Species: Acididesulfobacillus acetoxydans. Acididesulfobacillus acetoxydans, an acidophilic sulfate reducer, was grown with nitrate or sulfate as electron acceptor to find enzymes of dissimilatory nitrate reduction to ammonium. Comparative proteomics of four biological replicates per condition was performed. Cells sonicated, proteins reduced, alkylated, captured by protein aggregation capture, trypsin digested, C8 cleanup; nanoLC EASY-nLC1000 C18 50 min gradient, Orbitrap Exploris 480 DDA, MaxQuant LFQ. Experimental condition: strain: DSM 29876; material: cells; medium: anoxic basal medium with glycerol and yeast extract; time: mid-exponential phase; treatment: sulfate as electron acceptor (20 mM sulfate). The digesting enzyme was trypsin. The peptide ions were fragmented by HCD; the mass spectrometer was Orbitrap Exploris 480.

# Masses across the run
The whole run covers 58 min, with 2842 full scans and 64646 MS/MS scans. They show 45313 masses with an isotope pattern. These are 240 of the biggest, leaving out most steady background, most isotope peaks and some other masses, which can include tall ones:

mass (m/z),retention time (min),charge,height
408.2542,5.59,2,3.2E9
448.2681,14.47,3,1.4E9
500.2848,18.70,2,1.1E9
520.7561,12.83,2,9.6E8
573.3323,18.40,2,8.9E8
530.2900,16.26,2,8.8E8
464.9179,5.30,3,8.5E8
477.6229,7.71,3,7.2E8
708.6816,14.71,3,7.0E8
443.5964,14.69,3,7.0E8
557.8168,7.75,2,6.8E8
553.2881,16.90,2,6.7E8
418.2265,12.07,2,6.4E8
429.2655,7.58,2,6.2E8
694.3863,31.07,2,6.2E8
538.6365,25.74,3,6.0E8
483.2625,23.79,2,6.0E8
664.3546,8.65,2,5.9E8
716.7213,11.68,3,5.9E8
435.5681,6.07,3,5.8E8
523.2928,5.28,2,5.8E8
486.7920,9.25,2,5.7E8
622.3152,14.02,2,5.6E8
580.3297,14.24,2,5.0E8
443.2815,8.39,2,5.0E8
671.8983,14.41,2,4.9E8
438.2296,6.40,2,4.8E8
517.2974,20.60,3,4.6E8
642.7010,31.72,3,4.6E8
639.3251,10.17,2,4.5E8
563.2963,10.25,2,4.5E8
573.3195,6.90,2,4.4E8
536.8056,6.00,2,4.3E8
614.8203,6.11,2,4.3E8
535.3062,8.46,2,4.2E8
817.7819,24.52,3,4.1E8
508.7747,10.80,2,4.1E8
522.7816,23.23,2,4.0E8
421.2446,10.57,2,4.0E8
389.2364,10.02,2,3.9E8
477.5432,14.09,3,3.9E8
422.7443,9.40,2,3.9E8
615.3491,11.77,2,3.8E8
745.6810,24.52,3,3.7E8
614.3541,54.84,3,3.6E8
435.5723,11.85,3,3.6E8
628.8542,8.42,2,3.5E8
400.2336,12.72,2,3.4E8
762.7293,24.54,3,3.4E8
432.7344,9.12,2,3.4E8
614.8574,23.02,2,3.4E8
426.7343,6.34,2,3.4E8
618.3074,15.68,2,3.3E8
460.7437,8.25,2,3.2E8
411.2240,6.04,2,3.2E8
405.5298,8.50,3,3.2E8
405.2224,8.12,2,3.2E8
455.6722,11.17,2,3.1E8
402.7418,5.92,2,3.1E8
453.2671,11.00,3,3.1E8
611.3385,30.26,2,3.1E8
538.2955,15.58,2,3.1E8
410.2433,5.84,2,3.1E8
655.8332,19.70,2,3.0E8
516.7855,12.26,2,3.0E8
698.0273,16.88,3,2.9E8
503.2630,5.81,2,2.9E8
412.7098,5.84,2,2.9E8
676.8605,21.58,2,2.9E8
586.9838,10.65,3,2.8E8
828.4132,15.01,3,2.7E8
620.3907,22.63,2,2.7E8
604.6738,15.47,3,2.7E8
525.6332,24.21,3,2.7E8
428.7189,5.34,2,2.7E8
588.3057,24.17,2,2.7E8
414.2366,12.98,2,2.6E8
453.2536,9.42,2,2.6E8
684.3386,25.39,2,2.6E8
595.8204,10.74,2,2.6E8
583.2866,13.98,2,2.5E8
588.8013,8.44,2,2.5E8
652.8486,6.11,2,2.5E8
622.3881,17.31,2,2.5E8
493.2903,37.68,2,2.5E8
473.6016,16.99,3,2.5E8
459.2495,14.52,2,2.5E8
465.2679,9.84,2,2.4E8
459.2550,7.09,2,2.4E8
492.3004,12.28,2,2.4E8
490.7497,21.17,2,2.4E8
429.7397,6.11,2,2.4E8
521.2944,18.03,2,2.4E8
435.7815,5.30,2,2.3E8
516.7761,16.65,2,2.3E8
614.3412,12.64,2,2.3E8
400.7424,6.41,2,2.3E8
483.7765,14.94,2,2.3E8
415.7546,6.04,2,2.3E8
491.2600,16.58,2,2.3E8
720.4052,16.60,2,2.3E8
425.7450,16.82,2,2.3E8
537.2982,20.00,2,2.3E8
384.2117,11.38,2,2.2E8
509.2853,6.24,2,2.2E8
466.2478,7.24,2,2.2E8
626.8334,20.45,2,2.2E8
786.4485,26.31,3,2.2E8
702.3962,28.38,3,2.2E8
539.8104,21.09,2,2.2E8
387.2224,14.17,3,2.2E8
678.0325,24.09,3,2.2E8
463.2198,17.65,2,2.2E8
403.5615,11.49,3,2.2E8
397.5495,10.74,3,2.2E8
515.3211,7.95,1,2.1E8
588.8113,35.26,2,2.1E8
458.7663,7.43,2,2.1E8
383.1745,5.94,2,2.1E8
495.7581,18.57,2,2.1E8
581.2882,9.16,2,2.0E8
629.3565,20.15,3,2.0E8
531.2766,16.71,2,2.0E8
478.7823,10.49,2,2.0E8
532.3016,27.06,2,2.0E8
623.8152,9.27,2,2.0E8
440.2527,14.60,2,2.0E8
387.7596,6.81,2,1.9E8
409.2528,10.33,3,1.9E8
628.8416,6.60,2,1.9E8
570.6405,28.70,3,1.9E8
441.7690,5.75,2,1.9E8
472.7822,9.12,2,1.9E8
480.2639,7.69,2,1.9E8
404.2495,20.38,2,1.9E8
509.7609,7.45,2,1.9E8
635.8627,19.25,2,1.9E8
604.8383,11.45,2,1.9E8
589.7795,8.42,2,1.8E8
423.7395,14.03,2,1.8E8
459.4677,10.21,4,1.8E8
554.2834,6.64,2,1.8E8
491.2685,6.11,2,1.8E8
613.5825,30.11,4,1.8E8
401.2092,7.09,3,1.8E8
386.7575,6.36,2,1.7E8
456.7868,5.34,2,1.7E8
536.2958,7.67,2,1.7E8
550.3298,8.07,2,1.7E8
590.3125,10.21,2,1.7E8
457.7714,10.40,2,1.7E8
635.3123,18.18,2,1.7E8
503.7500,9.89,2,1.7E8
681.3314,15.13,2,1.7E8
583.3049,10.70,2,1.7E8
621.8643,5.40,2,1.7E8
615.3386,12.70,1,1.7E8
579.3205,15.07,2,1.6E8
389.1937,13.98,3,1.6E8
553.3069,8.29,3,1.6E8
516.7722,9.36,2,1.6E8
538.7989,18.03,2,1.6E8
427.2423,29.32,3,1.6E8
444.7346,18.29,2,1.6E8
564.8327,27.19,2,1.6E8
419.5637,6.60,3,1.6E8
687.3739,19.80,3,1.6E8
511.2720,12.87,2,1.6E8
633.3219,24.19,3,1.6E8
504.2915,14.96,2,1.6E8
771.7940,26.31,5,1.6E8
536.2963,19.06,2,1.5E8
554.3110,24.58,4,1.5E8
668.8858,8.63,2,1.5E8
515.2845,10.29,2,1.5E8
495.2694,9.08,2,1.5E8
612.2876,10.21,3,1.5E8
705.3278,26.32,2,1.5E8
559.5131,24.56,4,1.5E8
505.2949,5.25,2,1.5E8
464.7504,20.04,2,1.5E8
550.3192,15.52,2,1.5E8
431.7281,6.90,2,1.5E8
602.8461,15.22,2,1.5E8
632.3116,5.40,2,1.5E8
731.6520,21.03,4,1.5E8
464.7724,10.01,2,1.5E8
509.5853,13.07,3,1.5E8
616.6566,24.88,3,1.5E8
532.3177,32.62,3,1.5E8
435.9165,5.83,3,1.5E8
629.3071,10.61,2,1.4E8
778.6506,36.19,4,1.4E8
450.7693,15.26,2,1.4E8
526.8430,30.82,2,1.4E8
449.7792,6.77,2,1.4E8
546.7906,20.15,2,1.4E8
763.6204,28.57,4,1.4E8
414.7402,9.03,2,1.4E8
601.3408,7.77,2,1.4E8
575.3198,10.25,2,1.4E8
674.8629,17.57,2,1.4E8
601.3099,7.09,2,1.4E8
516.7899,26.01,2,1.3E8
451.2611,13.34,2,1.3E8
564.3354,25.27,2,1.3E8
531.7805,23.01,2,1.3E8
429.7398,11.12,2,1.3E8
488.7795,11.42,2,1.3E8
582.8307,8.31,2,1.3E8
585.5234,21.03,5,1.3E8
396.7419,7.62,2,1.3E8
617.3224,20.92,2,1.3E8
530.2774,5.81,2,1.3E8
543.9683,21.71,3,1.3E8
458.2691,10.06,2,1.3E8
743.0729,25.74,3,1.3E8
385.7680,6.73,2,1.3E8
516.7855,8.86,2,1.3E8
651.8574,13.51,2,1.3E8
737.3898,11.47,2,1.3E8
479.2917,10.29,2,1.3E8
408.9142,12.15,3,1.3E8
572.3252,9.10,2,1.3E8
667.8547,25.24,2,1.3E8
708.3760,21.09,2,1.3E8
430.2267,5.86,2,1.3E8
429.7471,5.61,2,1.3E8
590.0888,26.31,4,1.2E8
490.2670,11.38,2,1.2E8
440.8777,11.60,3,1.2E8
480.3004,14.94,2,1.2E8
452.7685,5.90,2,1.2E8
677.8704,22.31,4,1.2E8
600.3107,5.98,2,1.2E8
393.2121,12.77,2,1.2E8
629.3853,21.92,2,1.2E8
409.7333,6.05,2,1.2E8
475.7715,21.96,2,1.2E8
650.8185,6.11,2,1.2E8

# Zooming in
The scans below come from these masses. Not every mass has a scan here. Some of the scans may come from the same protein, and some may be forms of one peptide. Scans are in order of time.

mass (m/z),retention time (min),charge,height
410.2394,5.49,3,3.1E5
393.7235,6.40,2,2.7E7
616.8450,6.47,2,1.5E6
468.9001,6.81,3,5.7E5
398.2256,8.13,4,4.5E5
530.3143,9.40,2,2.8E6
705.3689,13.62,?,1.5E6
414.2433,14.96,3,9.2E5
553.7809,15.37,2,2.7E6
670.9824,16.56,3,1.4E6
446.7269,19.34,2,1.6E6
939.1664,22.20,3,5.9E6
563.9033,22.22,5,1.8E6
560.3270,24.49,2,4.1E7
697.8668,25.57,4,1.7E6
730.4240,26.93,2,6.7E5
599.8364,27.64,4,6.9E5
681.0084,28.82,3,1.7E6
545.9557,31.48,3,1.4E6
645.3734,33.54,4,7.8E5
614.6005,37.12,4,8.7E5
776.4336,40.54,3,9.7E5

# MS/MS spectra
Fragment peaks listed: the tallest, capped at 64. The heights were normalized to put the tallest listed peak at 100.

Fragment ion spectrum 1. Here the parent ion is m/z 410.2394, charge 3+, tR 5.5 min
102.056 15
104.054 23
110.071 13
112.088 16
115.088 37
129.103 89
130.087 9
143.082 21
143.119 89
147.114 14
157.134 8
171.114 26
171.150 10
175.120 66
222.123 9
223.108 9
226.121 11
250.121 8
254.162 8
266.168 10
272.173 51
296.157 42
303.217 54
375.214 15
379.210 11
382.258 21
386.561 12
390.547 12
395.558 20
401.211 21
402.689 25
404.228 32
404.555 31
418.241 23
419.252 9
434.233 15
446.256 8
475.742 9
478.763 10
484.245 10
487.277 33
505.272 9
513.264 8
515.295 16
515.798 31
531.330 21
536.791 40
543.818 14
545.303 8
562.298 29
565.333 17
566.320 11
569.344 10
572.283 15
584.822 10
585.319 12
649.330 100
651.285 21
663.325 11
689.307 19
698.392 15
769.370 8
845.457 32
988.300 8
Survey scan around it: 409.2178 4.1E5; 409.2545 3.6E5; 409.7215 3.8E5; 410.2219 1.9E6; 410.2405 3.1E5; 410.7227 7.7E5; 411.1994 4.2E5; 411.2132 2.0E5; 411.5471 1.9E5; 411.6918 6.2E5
Ion assignments: 175.120: y1 | 303.217: y2 | 115.088: a2 | 487.277: y8(2+) | 845.457: y7 | 404.228: parent-H2O(3+) | 418.241: y3 | 531.330: y4 | 401.211: y3-NH3 | 143.082: b2 | 112.088: imm. R-NH3 | 102.056: imm. E | 698.392: b7 | 543.818: y9(2+) | 386.561: y10(3+) | 478.763: y8-NH3(2+) | 266.168: y4(2+) | 569.344: b6
Candidates: {"AAIKNAEIDKR": 0.99}

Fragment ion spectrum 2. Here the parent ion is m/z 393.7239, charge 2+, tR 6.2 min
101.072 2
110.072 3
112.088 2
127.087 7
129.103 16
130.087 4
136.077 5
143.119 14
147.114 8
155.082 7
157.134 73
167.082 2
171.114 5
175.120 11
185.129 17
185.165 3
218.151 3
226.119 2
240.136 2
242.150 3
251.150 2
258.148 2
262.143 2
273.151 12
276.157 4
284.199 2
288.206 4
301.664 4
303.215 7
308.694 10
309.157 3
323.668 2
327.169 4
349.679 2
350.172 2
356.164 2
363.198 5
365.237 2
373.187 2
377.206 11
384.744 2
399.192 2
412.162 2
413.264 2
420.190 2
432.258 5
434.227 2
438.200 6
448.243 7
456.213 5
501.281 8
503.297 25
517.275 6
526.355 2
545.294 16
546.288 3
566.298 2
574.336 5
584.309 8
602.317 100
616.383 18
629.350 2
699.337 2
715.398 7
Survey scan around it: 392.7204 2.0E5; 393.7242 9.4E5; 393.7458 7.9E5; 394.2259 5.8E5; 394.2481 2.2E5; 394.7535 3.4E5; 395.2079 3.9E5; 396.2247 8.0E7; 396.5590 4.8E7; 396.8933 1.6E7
Ion assignments: 602.317: y6 | 157.134: a2 | 185.129: b2 | 129.103: y1-H2O | 545.294: y5 | 143.119: internal LG-CO | 273.151: y5(2+) | 377.206: y3 | 584.309: y6-H2O | 147.114: y1 | 155.082: internal GP | 448.243: y4 | 715.398: y7 | 127.087: internal GP-CO | 171.114: internal LG | 327.169: internal GPAT | 130.087: y1-NH3 | 301.664: y6(2+) | 276.157: y2 | 242.150: b3 | 226.119: internal GPA | 399.192: internal PATE | 258.148: y2-H2O
Candidates: {"ALGPATEK": 0.99}

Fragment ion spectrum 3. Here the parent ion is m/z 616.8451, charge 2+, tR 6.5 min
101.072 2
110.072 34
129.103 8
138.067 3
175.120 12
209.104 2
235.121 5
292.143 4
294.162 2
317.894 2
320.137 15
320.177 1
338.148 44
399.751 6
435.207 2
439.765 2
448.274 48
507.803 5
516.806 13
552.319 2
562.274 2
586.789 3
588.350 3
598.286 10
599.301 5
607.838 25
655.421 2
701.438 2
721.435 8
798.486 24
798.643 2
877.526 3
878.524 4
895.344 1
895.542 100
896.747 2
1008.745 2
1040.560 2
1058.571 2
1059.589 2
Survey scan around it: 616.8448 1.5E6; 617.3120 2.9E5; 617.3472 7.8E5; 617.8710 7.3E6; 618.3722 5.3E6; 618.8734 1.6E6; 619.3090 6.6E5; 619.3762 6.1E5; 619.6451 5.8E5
Ion assignments: 895.542: y8 | 448.274: y8(2+) | 338.148: b3 | 110.072: imm. H | 607.838: parent-H2O(2+) | 798.486: y7 | 320.137: b3-H2O | 516.806: y9(2+) | 175.120: y1 | 399.751: y7(2+) | 507.803: y9-H2O(2+) | 235.121: internal HP | 878.524: y8-NH3 | 588.350: y5 | 877.526: y8-H2O | 552.319: y10(2+) | 435.207: b4 | 701.438: y6 | 209.104: internal AH | 1040.560: b10-H2O | 1058.571: b10 | 439.765: y8-NH3(2+)
Candidates: {"EAHPPLAKVDR": 0.99}

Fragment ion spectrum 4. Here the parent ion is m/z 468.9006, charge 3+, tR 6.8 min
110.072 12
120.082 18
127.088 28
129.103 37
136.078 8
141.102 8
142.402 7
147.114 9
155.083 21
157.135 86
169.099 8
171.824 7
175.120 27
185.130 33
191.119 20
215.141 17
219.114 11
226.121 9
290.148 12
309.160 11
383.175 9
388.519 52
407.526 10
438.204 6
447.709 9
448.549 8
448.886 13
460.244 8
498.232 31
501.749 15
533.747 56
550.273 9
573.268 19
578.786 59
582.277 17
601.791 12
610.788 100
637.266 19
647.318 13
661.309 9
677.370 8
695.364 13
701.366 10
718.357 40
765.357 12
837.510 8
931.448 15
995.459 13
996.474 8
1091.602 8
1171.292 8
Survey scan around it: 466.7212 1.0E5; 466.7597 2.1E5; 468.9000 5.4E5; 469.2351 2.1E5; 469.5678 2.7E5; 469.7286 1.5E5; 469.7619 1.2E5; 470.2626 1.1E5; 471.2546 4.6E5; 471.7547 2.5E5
Against scan 2, this peptide measures about 618.25 Da heavier. Shared peaks include that scan's b2. Moved by the same mass, divided by the ion's charge: scan 2's y1 to 765.357 (y6 here), y3 to 995.459 (y8 here), y5(2+) to 582.277 (y10(2+) here), y6(2+) to 610.788 (y11(2+) here).
Ion assignments: 610.788: y11(2+) | 157.135: a2 | 578.786: y11-CH4SO(2+) | 533.747: y9(2+) | 388.519: y10(3+) | 185.130: b2 | 498.232: y8(2+) | 127.088: internal GP-CO | 175.120: y1 | 155.083: internal GP | 637.266: y5 | 573.268: y10-H2O(2+) | 582.277: y10(2+) | 501.749: y9-CH4SO(2+) | 995.459: y8 | 290.148: y2 | 765.357: y6 | 601.791: y11-H2O(2+) | 407.526: y11(3+) | 701.366: y6-CH4SO | 447.709: y7(2+) | 226.121: internal GPA | 141.102: internal PA-CO | 169.099: internal PA
Candidates: {"ALGPATEKAM(+15.99)EDR": 0.99}

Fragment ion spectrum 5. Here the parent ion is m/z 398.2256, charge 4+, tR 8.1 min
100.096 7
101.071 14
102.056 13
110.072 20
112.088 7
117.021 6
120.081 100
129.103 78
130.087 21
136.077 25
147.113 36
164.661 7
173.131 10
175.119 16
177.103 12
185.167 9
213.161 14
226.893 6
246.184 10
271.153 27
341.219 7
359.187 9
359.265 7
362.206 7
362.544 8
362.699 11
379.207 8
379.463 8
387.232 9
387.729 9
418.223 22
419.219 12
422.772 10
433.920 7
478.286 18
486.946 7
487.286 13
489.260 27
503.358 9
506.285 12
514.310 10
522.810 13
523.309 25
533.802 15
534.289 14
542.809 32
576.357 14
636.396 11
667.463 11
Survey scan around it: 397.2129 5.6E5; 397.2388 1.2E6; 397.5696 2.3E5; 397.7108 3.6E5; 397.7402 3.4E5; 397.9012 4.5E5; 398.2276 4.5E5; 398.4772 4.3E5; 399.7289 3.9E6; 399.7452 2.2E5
Ion assignments: 120.081: imm. F | 129.103: y1-H2O | 147.113: y1 | 542.809: y9-NH3(2+) | 271.153: b2 | 489.260: b4 | 136.077: b2(2+) | 418.223: b3 | 130.087: y1-NH3 | 478.286: y8-H2O(2+) | 101.071: imm. Q | 213.161: internal LV | 487.286: y8(2+) | 102.056: imm. E | 246.184: y2 | 422.772: y7(2+) | 185.167: internal LV-CO | 359.265: y3 | 112.088: imm. R-NH3
Candidates: {"NRFAQENKDKLVK": 0.99}

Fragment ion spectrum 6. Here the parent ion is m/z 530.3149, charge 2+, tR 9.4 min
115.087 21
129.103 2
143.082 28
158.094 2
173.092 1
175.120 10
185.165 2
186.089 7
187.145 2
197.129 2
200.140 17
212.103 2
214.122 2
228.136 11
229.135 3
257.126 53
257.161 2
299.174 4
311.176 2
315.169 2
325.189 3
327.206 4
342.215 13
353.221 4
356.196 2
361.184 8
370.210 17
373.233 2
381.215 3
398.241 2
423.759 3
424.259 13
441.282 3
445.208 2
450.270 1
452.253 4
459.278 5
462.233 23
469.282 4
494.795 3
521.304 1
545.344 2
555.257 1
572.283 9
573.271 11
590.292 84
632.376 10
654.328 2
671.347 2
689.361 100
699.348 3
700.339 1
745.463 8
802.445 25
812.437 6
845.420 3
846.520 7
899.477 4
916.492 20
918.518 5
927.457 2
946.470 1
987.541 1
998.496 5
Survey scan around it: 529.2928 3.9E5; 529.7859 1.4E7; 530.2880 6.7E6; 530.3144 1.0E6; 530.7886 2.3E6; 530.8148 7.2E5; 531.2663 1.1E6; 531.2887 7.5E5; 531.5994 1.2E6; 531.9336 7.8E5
Ion assignments: 143.082: b2 | 115.087: a2 | 632.376: y5 | 175.120: y1 | 745.463: y6 | 459.278: y8(2+) | 494.795: y9(2+) | 423.759: y7(2+) | 158.094: y1-NH3 | 214.122: b3 | 373.233: y6(2+) | 545.344: y4 | 315.169: b4 | 521.304: parent-H2O(2+) | 450.270: y8-H2O(2+)
Candidates: {"AAATLSEKIR": 0.99}

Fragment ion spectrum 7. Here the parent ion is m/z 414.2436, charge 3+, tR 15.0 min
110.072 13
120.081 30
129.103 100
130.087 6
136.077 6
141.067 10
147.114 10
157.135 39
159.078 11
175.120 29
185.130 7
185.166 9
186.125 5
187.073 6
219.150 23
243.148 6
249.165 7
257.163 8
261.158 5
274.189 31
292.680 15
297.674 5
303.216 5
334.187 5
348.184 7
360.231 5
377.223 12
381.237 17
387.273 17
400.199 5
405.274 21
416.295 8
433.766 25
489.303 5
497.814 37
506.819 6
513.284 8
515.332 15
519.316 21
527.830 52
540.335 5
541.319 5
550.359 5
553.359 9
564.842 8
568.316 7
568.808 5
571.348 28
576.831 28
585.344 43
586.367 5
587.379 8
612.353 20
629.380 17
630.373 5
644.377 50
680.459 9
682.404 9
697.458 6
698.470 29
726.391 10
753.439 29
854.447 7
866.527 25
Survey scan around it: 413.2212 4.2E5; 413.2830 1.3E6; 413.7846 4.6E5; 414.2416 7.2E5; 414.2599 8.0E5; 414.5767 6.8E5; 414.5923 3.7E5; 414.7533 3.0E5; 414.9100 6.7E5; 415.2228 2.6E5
Ion assignments: 527.830: y9(2+) | 585.344: y10(2+) | 274.189: y2 | 175.120: y1 | 576.831: y10-NH3(2+) | 519.316: y9-NH3(2+) | 612.353: b6 | 629.380: y5 | 387.273: y3 | 515.332: y4 | 159.078: a2 | 726.391: b7 | 513.284: b5 | 257.163: y2-NH3 | 854.447: b8 | 187.073: b2 | 297.674: b6-H2O(2+) | 400.199: b4
Candidates: {"ADGRLVNQIVR": 0.99}
Likely interfering peptide: VFKLAEHLKR, charge 3, m/z 414.26; its peaks: 303.216: y2 | 553.359: y4 | 682.404: y5 | 753.439: y6 | 866.527: y7

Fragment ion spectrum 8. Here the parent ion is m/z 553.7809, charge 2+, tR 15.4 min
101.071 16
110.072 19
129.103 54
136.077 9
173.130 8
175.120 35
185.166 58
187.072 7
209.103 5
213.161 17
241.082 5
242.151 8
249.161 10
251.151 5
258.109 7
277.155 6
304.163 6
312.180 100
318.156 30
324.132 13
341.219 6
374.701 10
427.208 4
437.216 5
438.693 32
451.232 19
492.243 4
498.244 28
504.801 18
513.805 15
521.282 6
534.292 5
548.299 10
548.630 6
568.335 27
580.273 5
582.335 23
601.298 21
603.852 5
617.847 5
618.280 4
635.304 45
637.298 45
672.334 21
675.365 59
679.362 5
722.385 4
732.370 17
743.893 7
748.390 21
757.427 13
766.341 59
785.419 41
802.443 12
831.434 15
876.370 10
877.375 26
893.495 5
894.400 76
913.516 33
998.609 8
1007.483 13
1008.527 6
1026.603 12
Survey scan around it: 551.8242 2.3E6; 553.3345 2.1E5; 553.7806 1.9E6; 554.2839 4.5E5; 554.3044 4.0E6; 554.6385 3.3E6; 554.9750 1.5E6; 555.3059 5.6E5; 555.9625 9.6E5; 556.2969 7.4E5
Ion assignments: 894.400: y7 | 766.341: y6 | 185.166: a2 | 637.298: y5 | 175.120: y1 | 877.375: y7-NH3 | 451.232: y3 | 213.161: b2 | 101.071: imm. Q | 1007.483: y8 | 341.219: b3 | 304.163: y2 | 580.273: y4
Candidates: {"VLQEGEFER": 0.99}
Likely interfering peptide: SLREDALKLHADHR, charge 3, m/z 554.30; its peaks: 312.180: y2 | 427.208: y3 | 498.244: y4 | 601.298: b5 | 635.304: y5 | 672.334: b6 | 748.390: y6 | 785.419: b7 | 913.516: b8 | 1026.603: b9

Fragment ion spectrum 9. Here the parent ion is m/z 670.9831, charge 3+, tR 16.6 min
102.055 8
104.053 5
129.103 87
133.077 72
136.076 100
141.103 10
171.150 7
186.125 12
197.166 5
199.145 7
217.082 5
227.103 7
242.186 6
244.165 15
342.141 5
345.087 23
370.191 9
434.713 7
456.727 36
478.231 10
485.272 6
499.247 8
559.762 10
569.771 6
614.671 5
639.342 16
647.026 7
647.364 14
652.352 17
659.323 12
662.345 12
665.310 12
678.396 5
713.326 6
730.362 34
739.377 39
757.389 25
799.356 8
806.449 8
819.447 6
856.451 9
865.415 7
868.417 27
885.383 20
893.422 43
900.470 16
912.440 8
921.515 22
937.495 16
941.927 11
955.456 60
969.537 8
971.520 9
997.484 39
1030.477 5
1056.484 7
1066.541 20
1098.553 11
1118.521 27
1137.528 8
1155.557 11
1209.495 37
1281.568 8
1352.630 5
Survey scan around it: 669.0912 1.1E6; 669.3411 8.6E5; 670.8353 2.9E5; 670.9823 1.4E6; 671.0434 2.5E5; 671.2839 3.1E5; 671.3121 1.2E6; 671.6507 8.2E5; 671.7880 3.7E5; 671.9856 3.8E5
Ion assignments: 136.076: imm. Y | 129.103: y1-H2O | 955.456: y8 | 893.422: b9 | 739.377: y6 | 730.362: b8 | 1118.521: y9 | 868.417: y7 | 885.383: y16(2+) | 652.352: y5 | 659.323: b7 | 665.310: parent-NH3(3+) | 941.927: y17(2+) | 559.762: y9(2+) | 478.231: y8(2+) | 141.103: b3-H2O(2+) | 370.191: y6(2+) | 102.055: imm. E | 1281.568: y10 | 799.356: y14(2+) | 434.713: y7(2+) | 1056.484: b10 | 713.326: b8-NH3 | 242.186: b2 | 104.053: imm. M | 217.082: internal SE | 1352.630: y11
Candidates: {"KLGDGGMAYYSESGYREK": 0.99}

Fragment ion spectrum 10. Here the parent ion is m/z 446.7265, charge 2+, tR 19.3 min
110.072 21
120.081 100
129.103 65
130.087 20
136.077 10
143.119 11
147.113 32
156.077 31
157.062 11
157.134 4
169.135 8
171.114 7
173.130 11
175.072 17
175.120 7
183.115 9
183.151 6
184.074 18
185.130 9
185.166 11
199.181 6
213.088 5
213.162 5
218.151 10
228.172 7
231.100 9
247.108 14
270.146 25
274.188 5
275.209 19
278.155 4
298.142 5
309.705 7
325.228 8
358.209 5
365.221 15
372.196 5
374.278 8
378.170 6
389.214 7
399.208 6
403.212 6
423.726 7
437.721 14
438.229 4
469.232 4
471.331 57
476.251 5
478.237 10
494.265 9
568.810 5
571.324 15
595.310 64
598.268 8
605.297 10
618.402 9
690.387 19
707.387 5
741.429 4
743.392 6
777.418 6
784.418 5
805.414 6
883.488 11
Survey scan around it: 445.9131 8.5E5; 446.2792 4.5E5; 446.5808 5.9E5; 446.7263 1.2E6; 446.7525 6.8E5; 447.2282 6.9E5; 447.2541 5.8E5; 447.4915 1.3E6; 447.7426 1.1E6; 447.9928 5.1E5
Ion assignments: 120.081: imm. F | 129.103: y1-H2O | 595.310: y5 | 147.113: y1 | 270.146: a3 | 130.087: y1-NH3 | 690.387: y6-H2O | 365.221: y3 | 437.721: parent-H2O(2+) | 157.062: a2 | 218.151: y2 | 494.265: y4 | 389.214: y7(2+) | 777.418: y7 | 378.170: internal TEF | 298.142: b3 | 476.251: y4-H2O
Candidates: {"DS(-18.01)LTEFAK": 0.50, "D(-18.01)SLTEFAK": 0.15, "DSLT(-18.01)EFAK": 0.10}

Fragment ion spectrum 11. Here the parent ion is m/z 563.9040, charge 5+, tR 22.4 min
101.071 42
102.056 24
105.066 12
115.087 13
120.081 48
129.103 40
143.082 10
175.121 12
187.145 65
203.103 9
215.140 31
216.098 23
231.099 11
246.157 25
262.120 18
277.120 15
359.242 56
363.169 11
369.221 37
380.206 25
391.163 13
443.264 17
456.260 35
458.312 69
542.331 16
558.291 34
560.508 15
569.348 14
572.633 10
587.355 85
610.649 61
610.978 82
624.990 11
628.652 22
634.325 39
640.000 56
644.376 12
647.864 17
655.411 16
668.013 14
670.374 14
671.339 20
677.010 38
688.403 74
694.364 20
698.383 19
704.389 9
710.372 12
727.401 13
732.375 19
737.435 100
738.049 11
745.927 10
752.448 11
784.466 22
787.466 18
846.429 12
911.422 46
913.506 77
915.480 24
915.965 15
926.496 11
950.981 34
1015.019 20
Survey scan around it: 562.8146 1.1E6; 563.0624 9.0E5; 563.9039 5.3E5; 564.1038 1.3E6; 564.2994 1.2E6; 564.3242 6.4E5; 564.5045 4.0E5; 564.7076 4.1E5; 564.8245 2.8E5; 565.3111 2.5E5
Against scan 1, this peptide measures about 1586.79 Da heavier. The peaks in common include scan 1's b2, b6, b7 and y1. Moved by the same mass, divided by the ion's charge: scan 1's y10(3+) to 915.480 (y24(3+) here).
Ion assignments: 587.355: y5 | 610.978: b16(3+) M+1 | 688.403: y6 | 458.312: y4 | 610.649: b16(3+) | 359.242: y3 | 120.081: imm. F | 101.071: imm. Q | 634.325: b17(3+) | 677.010: b18(3+) | 950.981: b17(2+) | 246.157: y2 | 915.480: y24(3+) | 102.056: imm. E | 1015.019: b18(2+) | 698.383: b7 | 787.466: y7 | 560.508: parent-NH3(5+) | 569.348: b6 | 115.087: a2 | 391.163: internal QDF | 727.401: b13(2+) | 175.121: y1 | 926.496: b9 | 143.082: b2
Candidates: {"AAIKNAEIDKRQDFNDAQVTEVLAR": 0.99}
Likely interfering peptide: TIEEIVAAGPK, charge 2, m/z 564.32; its peaks: 215.140: b2 | 443.264: y5 | 542.331: y6 | 784.466: y8 | 913.506: y9

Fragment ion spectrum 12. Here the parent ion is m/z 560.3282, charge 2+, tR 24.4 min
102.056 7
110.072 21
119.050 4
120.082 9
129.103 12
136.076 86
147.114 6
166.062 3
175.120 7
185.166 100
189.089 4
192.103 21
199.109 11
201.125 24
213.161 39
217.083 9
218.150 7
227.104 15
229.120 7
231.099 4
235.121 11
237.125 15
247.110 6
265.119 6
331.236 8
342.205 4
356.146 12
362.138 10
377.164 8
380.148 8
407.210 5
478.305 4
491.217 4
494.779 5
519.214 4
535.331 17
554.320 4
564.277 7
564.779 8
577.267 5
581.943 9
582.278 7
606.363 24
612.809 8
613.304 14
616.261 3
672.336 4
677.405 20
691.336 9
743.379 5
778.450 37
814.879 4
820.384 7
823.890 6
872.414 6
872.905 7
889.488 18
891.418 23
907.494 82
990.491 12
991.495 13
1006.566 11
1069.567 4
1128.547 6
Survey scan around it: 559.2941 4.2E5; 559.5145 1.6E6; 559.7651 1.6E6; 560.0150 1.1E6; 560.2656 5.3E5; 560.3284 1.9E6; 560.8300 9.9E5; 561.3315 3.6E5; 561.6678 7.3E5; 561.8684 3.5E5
Ion assignments: 185.166: a2 | 907.494: y9 | 213.161: b2 | 778.450: y8 | 201.125: y2-NH3 | 606.363: y6 | 677.405: y7 | 889.488: y9-H2O | 535.331: y5 | 129.103: y1-H2O | 1006.566: y10 | 120.082: imm. F | 331.236: y3 | 102.056: imm. E | 229.120: internal VE | 218.150: y2 | 147.114: y1 | 494.779: y10-H2O(2+) | 342.205: b3 | 231.099: internal ET | 478.305: y4
Candidates: {"LVETAAGFLAK": 0.99}
Likely interfering peptide: YTDLPEEYPHVAEFHTMR, charge 4, m/z 559.51; its peaks: 175.120: y1 | 265.119: b2 | 380.148: b3 | 407.210: y3 | 691.336: y5 | 820.384: y6 | 891.418: y7 | 990.491: y8

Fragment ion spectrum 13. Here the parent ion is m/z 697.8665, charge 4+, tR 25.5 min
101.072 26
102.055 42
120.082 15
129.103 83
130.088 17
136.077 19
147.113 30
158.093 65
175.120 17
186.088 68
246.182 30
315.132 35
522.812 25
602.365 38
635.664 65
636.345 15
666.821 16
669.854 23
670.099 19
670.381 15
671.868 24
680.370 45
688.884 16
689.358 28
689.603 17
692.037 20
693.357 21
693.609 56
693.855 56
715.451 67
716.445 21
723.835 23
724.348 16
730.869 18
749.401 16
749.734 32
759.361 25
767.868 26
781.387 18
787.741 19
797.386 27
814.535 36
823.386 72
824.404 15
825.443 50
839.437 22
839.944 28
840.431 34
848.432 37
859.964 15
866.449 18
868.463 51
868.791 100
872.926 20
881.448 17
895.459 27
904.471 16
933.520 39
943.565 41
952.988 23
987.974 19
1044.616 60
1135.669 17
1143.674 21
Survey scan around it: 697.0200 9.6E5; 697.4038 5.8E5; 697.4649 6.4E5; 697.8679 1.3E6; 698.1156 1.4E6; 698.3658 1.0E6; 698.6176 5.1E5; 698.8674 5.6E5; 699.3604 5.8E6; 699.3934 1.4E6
Ion assignments: 868.791: y22(3+) M+1 | 129.103: y1-H2O | 823.386: b14(2+) | 186.088: b2 | 715.451: y6 | 158.093: a2 | 1044.616: y9 | 693.609: parent-NH3(4+) | 693.855: parent-NH3(4+) M+1 | 868.463: y22(3+) | 825.443: y21(3+) | 102.055: imm. E | 943.565: y8 | 602.365: y5 | 848.432: b22(3+) | 814.535: y7 | 315.132: b3 | 749.734: y19(3+) M+1 | 147.113: y1 | 246.182: y2 | 101.072: imm. Q | 759.361: b13(2+) | 522.812: y9(2+) | 723.835: b12(2+) | 693.357: parent-H2O(4+) | 1143.674: y10 | 872.926: b15(2+) | 987.974: b17(2+) | 787.741: y20(3+) | 130.088: y1-NH3 | 881.448: b23(3+) | 749.401: y19(3+) | 120.082: imm. F | 859.964: y15(2+)
Candidates: {"NAEIDKRQDFNDAQVTEVLAREVK": 0.99}

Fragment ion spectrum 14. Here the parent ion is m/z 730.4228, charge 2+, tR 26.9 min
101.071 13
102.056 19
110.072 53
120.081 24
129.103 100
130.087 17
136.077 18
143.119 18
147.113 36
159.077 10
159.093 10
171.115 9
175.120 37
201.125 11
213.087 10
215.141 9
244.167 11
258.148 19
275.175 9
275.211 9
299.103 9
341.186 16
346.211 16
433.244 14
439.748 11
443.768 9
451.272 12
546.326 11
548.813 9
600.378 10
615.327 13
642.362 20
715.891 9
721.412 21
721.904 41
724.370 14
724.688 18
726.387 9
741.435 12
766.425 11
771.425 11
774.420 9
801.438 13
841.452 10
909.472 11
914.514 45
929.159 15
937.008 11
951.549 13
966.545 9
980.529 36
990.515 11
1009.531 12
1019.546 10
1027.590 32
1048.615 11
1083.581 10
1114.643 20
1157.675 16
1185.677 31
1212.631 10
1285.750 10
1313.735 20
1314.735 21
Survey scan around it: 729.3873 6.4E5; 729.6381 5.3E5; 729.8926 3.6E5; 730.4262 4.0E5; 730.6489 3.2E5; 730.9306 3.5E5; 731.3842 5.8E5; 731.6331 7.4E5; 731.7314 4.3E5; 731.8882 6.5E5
Ion assignments: 129.103: y1-H2O | 914.514: b8 | 721.904: parent-NH3(2+) | 147.113: y1 | 1027.590: b9 | 1185.677: b11 | 721.412: parent-H2O(2+) | 1314.735: b12 M+1 | 1313.735: b12 | 1114.643: b10 | 258.148: y2-NH3 | 102.056: imm. E | 130.087: y1-NH3 | 346.211: y3 | 1157.675: a11 | 433.244: y4 | 801.438: b7 | 101.071: imm. Q | 546.326: y5 | 600.378: y11(2+) | 726.387: b6-H2O | 275.175: y2 | 548.813: b10-H2O(2+)
Candidates: {"MERLTLGILSAQK": 0.99}

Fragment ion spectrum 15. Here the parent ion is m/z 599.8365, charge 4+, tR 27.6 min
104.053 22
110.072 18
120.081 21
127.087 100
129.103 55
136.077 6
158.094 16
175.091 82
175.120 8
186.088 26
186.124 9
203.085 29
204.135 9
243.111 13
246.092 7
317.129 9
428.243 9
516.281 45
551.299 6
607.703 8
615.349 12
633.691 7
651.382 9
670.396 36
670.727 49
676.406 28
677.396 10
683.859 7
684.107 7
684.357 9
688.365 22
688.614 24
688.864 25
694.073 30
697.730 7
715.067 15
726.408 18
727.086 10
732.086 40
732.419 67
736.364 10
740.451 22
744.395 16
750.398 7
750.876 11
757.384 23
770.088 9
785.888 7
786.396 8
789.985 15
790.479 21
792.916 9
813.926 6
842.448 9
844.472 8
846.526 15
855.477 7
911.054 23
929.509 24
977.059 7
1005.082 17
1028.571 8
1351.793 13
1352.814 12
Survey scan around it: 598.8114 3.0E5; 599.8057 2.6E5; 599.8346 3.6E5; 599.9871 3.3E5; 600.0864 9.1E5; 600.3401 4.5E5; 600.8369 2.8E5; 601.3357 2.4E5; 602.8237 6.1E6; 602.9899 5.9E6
Ion assignments: 175.091: a2 | 732.419: y21(3+) M+1 | 129.103: y1-H2O | 670.727: y19(3+) M+1 | 516.281: y5 | 732.086: y21(3+) | 670.396: y19(3+) | 694.073: y20(3+) | 203.085: b2 | 676.406: y13(2+) | 186.088: internal NA | 929.509: y9 | 911.054: y17(2+) | 740.451: y14(2+) | 104.053: imm. M | 1005.082: y19(2+) | 158.094: internal NA-CO | 744.395: y7 | 846.526: y16(2+) | 789.985: y15(2+) | 243.111: internal NAG | 1351.793: y13 | 615.349: y6 | 186.124: y2-H2O | 204.135: y2 | 317.129: b3 | 651.382: y18(3+) | 1028.571: y10 | 607.703: y17(3+) | 246.092: internal MN
Candidates: {"AMNAGMELVKPLLVGKEVPSQGK": 0.99}

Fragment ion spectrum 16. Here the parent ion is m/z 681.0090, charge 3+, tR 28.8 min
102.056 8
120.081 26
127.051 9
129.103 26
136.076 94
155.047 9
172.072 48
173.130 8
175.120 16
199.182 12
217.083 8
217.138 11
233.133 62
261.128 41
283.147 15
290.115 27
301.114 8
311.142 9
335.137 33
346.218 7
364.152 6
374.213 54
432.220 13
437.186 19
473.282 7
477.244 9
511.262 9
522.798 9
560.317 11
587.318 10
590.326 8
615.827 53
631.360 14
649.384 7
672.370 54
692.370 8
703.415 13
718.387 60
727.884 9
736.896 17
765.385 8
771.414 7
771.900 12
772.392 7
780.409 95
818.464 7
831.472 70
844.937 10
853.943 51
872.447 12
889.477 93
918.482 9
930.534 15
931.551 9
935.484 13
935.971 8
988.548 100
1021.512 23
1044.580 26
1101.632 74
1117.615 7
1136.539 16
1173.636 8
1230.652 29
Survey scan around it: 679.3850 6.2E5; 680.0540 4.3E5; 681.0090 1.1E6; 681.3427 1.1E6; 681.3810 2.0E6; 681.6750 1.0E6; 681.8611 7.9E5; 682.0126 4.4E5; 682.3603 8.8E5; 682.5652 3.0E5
Ion assignments: 780.409: y14(2+) | 136.076: imm. Y | 831.472: y7 | 718.387: y6 | 672.370: y12(2+) | 615.827: y11(2+) | 853.943: y15(2+) | 172.072: b2 | 335.137: b3 | 1230.652: y11 | 120.081: imm. F | 1044.580: y9 | 736.896: y13(2+) | 175.120: y1 | 283.147: internal YF-CO | 930.534: y8 | 631.360: y5 | 432.220: y3 | 935.484: y16(2+) | 771.900: y14-NH3(2+) | 560.317: y4 | 844.937: y15-H2O(2+) | 587.318: y10(2+) | 311.142: internal YF | 155.047: b2-NH3 | 522.798: y9(2+) | 727.884: y13-H2O(2+) | 1173.636: y10 | 301.114: internal GEN | 217.083: internal SE | 102.056: imm. E | 771.414: y14-H2O(2+) | 364.152: internal FSE
Candidates: {"GNYFSELGENVISAKQER": 0.99}

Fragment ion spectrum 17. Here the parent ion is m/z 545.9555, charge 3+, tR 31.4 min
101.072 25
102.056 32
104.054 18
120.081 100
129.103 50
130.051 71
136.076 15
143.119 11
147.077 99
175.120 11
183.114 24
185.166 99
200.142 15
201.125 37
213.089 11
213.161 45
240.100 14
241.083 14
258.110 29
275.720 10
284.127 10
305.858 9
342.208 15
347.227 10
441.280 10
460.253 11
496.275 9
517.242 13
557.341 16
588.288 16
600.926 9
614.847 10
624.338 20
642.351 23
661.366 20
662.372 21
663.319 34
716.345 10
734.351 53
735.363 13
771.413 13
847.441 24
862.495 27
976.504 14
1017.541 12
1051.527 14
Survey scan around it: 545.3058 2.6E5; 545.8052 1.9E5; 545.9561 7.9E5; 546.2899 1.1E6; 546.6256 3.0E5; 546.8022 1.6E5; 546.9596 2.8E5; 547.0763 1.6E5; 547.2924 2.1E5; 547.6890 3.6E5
Against scan 12, the neutral mass is about 516.20 Da heavier. Recurring here: scan 12's b2 and b3. Moved by the same mass: scan 12's y1 to 663.319 (y5 here), y2 to 734.351 (y6 here), y3 to 847.441 (y7 here), y5 to 1051.527 (y9 here).
Ion assignments: 120.081: imm. F | 185.166: a2 | 147.077: y1 | 130.051: y1-NH3 | 734.351: y6 | 213.161: b2 | 663.319: y5 | 102.056: imm. E | 258.110: y2-H2O | 101.072: imm. Q | 847.441: y7 | 642.351: b7 | 624.338: b7-H2O | 104.054: imm. M | 342.208: b3 | 200.142: internal AK | 1051.527: y9 | 976.504: y8-H2O | 771.413: b8-H2O | 716.345: y6-H2O | 496.275: b5-H2O
Candidates: {"LVETAAGFLAKQMEQ": 0.99}

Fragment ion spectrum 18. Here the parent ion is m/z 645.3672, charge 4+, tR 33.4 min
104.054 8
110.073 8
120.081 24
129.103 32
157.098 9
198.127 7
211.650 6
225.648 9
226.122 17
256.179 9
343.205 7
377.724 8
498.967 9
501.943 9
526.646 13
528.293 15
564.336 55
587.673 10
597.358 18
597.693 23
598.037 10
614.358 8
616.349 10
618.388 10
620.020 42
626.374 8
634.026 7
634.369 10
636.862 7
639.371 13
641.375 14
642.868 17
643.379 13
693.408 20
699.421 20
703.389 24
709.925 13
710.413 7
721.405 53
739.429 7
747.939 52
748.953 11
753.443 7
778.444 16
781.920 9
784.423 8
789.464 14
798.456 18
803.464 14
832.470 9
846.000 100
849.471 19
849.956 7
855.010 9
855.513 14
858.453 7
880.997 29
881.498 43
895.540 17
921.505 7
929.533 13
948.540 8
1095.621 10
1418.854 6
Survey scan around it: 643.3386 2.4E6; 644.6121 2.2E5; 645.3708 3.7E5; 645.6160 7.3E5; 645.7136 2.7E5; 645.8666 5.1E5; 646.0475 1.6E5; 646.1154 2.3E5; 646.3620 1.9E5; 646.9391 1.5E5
Ion assignments: 721.405: b7 | 881.498: y17(2+) M+1 | 620.020: y18(3+) | 880.997: y17(2+) | 703.389: b7-H2O | 120.081: b2-NH3(2+) | 693.408: a7 | 849.471: y8 | 778.444: y7 | 528.293: y5 | 641.375: y6 | 709.925: y13(2+) | 929.533: y18(2+) | 587.673: y17(3+) | 616.349: b6-H2O | 1095.621: y10 | 634.369: b6 | 832.470: y16(2+) | 256.179: b2 | 225.648: b4(2+) | 948.540: y9 | 110.073: imm. H | 753.443: y14(2+) | 343.205: y3 | 1418.854: y13
Candidates: {"RVPPPSSPPSASPLLFVAHLANAPR": 0.99}

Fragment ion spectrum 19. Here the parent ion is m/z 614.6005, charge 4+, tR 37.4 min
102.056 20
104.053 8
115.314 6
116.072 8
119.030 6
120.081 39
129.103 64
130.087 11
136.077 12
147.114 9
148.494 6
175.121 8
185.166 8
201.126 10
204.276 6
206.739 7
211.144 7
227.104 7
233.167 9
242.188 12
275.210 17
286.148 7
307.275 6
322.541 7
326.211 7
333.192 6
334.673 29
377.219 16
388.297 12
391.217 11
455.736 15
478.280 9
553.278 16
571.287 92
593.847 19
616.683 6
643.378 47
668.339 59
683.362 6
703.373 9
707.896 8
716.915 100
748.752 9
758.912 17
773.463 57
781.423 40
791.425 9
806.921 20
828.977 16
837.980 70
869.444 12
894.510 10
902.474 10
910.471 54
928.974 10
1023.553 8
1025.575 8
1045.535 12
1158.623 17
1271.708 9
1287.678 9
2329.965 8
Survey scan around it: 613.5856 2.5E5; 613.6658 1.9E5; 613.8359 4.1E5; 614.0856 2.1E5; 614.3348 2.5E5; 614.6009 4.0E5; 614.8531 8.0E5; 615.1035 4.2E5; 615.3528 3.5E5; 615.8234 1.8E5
Ion assignments: 716.915: y12(2+) | 571.287: b5 | 837.980: y14(2+) | 129.103: y1-H2O | 668.339: b6 | 773.463: y13(2+) | 910.471: b8 | 643.378: y11(2+) | 781.423: b7 | 120.081: imm. F | 334.673: b6(2+) | 102.056: imm. E | 593.847: y10(2+) | 275.210: y2 | 553.278: b5-H2O | 828.977: y14-H2O(2+) | 455.736: b8(2+) | 242.188: internal LK | 388.297: y3 | 391.217: b7(2+) | 130.087: y1-NH3 | 894.510: y15(2+) | 147.114: y1 | 478.280: y12(3+) | 1023.553: b9 | 211.144: internal PL | 286.148: b5(2+)
Candidates: {"IREGDPLEIFVDREGEVILKK": 0.99}

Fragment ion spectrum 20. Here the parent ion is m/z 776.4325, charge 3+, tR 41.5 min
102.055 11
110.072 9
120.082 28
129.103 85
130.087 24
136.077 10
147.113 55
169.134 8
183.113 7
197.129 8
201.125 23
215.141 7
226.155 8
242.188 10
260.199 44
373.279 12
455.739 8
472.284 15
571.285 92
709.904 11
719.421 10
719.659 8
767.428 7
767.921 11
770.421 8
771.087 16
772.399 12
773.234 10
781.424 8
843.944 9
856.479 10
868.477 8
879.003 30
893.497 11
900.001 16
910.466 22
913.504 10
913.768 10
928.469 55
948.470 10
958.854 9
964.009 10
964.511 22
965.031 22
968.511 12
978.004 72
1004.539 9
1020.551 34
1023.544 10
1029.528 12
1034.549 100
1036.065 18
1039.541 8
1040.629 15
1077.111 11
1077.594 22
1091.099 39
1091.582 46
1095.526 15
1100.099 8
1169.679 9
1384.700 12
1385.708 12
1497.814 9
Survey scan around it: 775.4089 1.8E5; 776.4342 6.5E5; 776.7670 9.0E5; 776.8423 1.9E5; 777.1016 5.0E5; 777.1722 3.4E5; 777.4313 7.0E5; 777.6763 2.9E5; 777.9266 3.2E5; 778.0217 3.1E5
Compared with scan 19, this peptide measures about 128.10 Da lighter. The peaks in common include scan 19's b5, b7, b8, b8(2+), b9 and y1. Shifted by that mass: that scan's y3 to 260.199 (y2 here).
Ion assignments: 1034.549: b18(2+) | 571.285: b5 | 129.103: y1-H2O | 978.004: b17(2+) | 928.469: b16(2+) | 147.113: y1 | 260.199: y2 | 1091.099: b19(2+) | 1020.551: y18-H2O(2+) | 879.003: y15(2+) | 120.082: imm. F | 130.087: y1-NH3 | 910.466: b8 | 965.031: y17(2+) | 472.284: y8(2+) | 1385.708: b12 M+1 | 1029.528: y18(2+) | 373.279: y3 | 1384.700: b12 | 102.055: imm. E | 1023.544: b9 | 242.188: y2-H2O | 781.424: b7 | 455.739: b8(2+) | 770.421: parent-H2O(3+)
Candidates: {"IREGDPLEIFVDREGEVILK": 0.99}

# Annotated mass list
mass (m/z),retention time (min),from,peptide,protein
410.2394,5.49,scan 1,AAIKNAEIDKR,Aspartyl/glutamyl-tRNA amidotransferase subunit B-related protein (A0A8S0Y0U8)
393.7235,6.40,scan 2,ALGPATEK,Stage V sporulation protein T (A0A8S0W1U2)
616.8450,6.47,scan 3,EAHPPLAKVDR,4Fe-4S ferredoxin iron-sulfur binding domain protein (A0A8S0XXX1)
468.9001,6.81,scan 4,ALGPATEKAM(+15.99)EDR,Stage V sporulation protein T (A0A8S0W1U2)
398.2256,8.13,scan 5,NRFAQENKDKLVK,"3-hydroxyacyl-CoA dehydrogenase, NAD binding domain protein (A0A8S0WYR0)"
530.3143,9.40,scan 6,AAATLSEKIR,"3-hydroxyacyl-CoA dehydrogenase, NAD binding domain protein (A0A8S0WYR0)"
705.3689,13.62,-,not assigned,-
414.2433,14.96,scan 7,ADGRLVNQIVR,Aspartyl/glutamyl-tRNA amidotransferase subunit B-related protein (A0A8S0Y0U8)
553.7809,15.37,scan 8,VLQEGEFER,RNA polymerase sigma factor 54 interaction domain protein (A0A8S0Y0M9)
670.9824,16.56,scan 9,KLGDGGMAYYSESGYREK,"3-hydroxyacyl-CoA dehydrogenase, NAD binding domain protein (A0A8S0WYR0)"
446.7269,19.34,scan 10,DS(-18.01)LTEFAK (uncertain),"Aspartyl/glutamyl-tRNA amidotransferase subunit B-related protein (A0A8S0Y0U8), if the peptide is right"
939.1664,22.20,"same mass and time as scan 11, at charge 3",AAIKNAEIDKRQDFNDAQVTEVLAR,Aspartyl/glutamyl-tRNA amidotransferase subunit B-related protein (A0A8S0Y0U8)
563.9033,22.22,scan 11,AAIKNAEIDKRQDFNDAQVTEVLAR,Aspartyl/glutamyl-tRNA amidotransferase subunit B-related protein (A0A8S0Y0U8)
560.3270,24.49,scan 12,LVETAAGFLAK,Stage V sporulation protein T (A0A8S0W1U2)
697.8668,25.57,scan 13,NAEIDKRQDFNDAQVTEVLAREVK,Aspartyl/glutamyl-tRNA amidotransferase subunit B-related protein (A0A8S0Y0U8)
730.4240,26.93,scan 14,MERLTLGILSAQK,HEPN (A0A8S0WDW1)
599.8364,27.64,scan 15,AMNAGMELVKPLLVGKEVPSQGK,Dimethylamine corrinoid protein 3 (A0A8S0XWG7)
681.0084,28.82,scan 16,GNYFSELGENVISAKQER,Dimethylamine corrinoid protein 3 (A0A8S0XWG7)
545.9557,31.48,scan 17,LVETAAGFLAKQMEQ,Stage V sporulation protein T (A0A8S0W1U2)
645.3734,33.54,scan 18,RVPPPSSPPSASPLLFVAHLANAPR,4Fe-4S ferredoxin iron-sulfur binding domain protein (A0A8S0XXX1)
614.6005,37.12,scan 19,IREGDPLEIFVDREGEVILKK,Stage V sporulation protein T (A0A8S0W1U2)
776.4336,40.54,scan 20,IREGDPLEIFVDREGEVILK,Stage V sporulation protein T (A0A8S0W1U2)

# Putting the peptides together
- Scans 1, 7, 11 and 13: 4 peptides of Aspartyl/glutamyl-tRNA amidotransferase subunit B-related protein (DEACI_1271, A0A8S0Y0U8). These scans cover residues 33-60 and 135-145 of its 150 residues. Scan 10 may belong here too.
- Scans 2, 4, 12, 17, 19 and 20: 6 peptides of Stage V sporulation protein T (DEACI_0532, A0A8S0W1U2). These scans cover residues 28-48, 97-109 and 173-187 of its 187 residues.
- Scans 3 and 18: 2 peptides of 4Fe-4S ferredoxin iron-sulfur binding domain protein (DEACI_2638, A0A8S0XXX1). These scans cover residues 47-82 of its 392 residues.
- Scans 5, 6 and 9: 3 peptides of 3-hydroxyacyl-CoA dehydrogenase, NAD binding domain protein (DEACI_1576, A0A8S0WYR0). These scans cover residues 57-69, 339-348 and 441-458 of its 795 residues.
- Scans 15 and 16: 2 peptides of Dimethylamine corrinoid protein 3 (DEACI_1355, A0A8S0XWG7). These scans cover residues 2-19 and 69-91 of its 212 residues.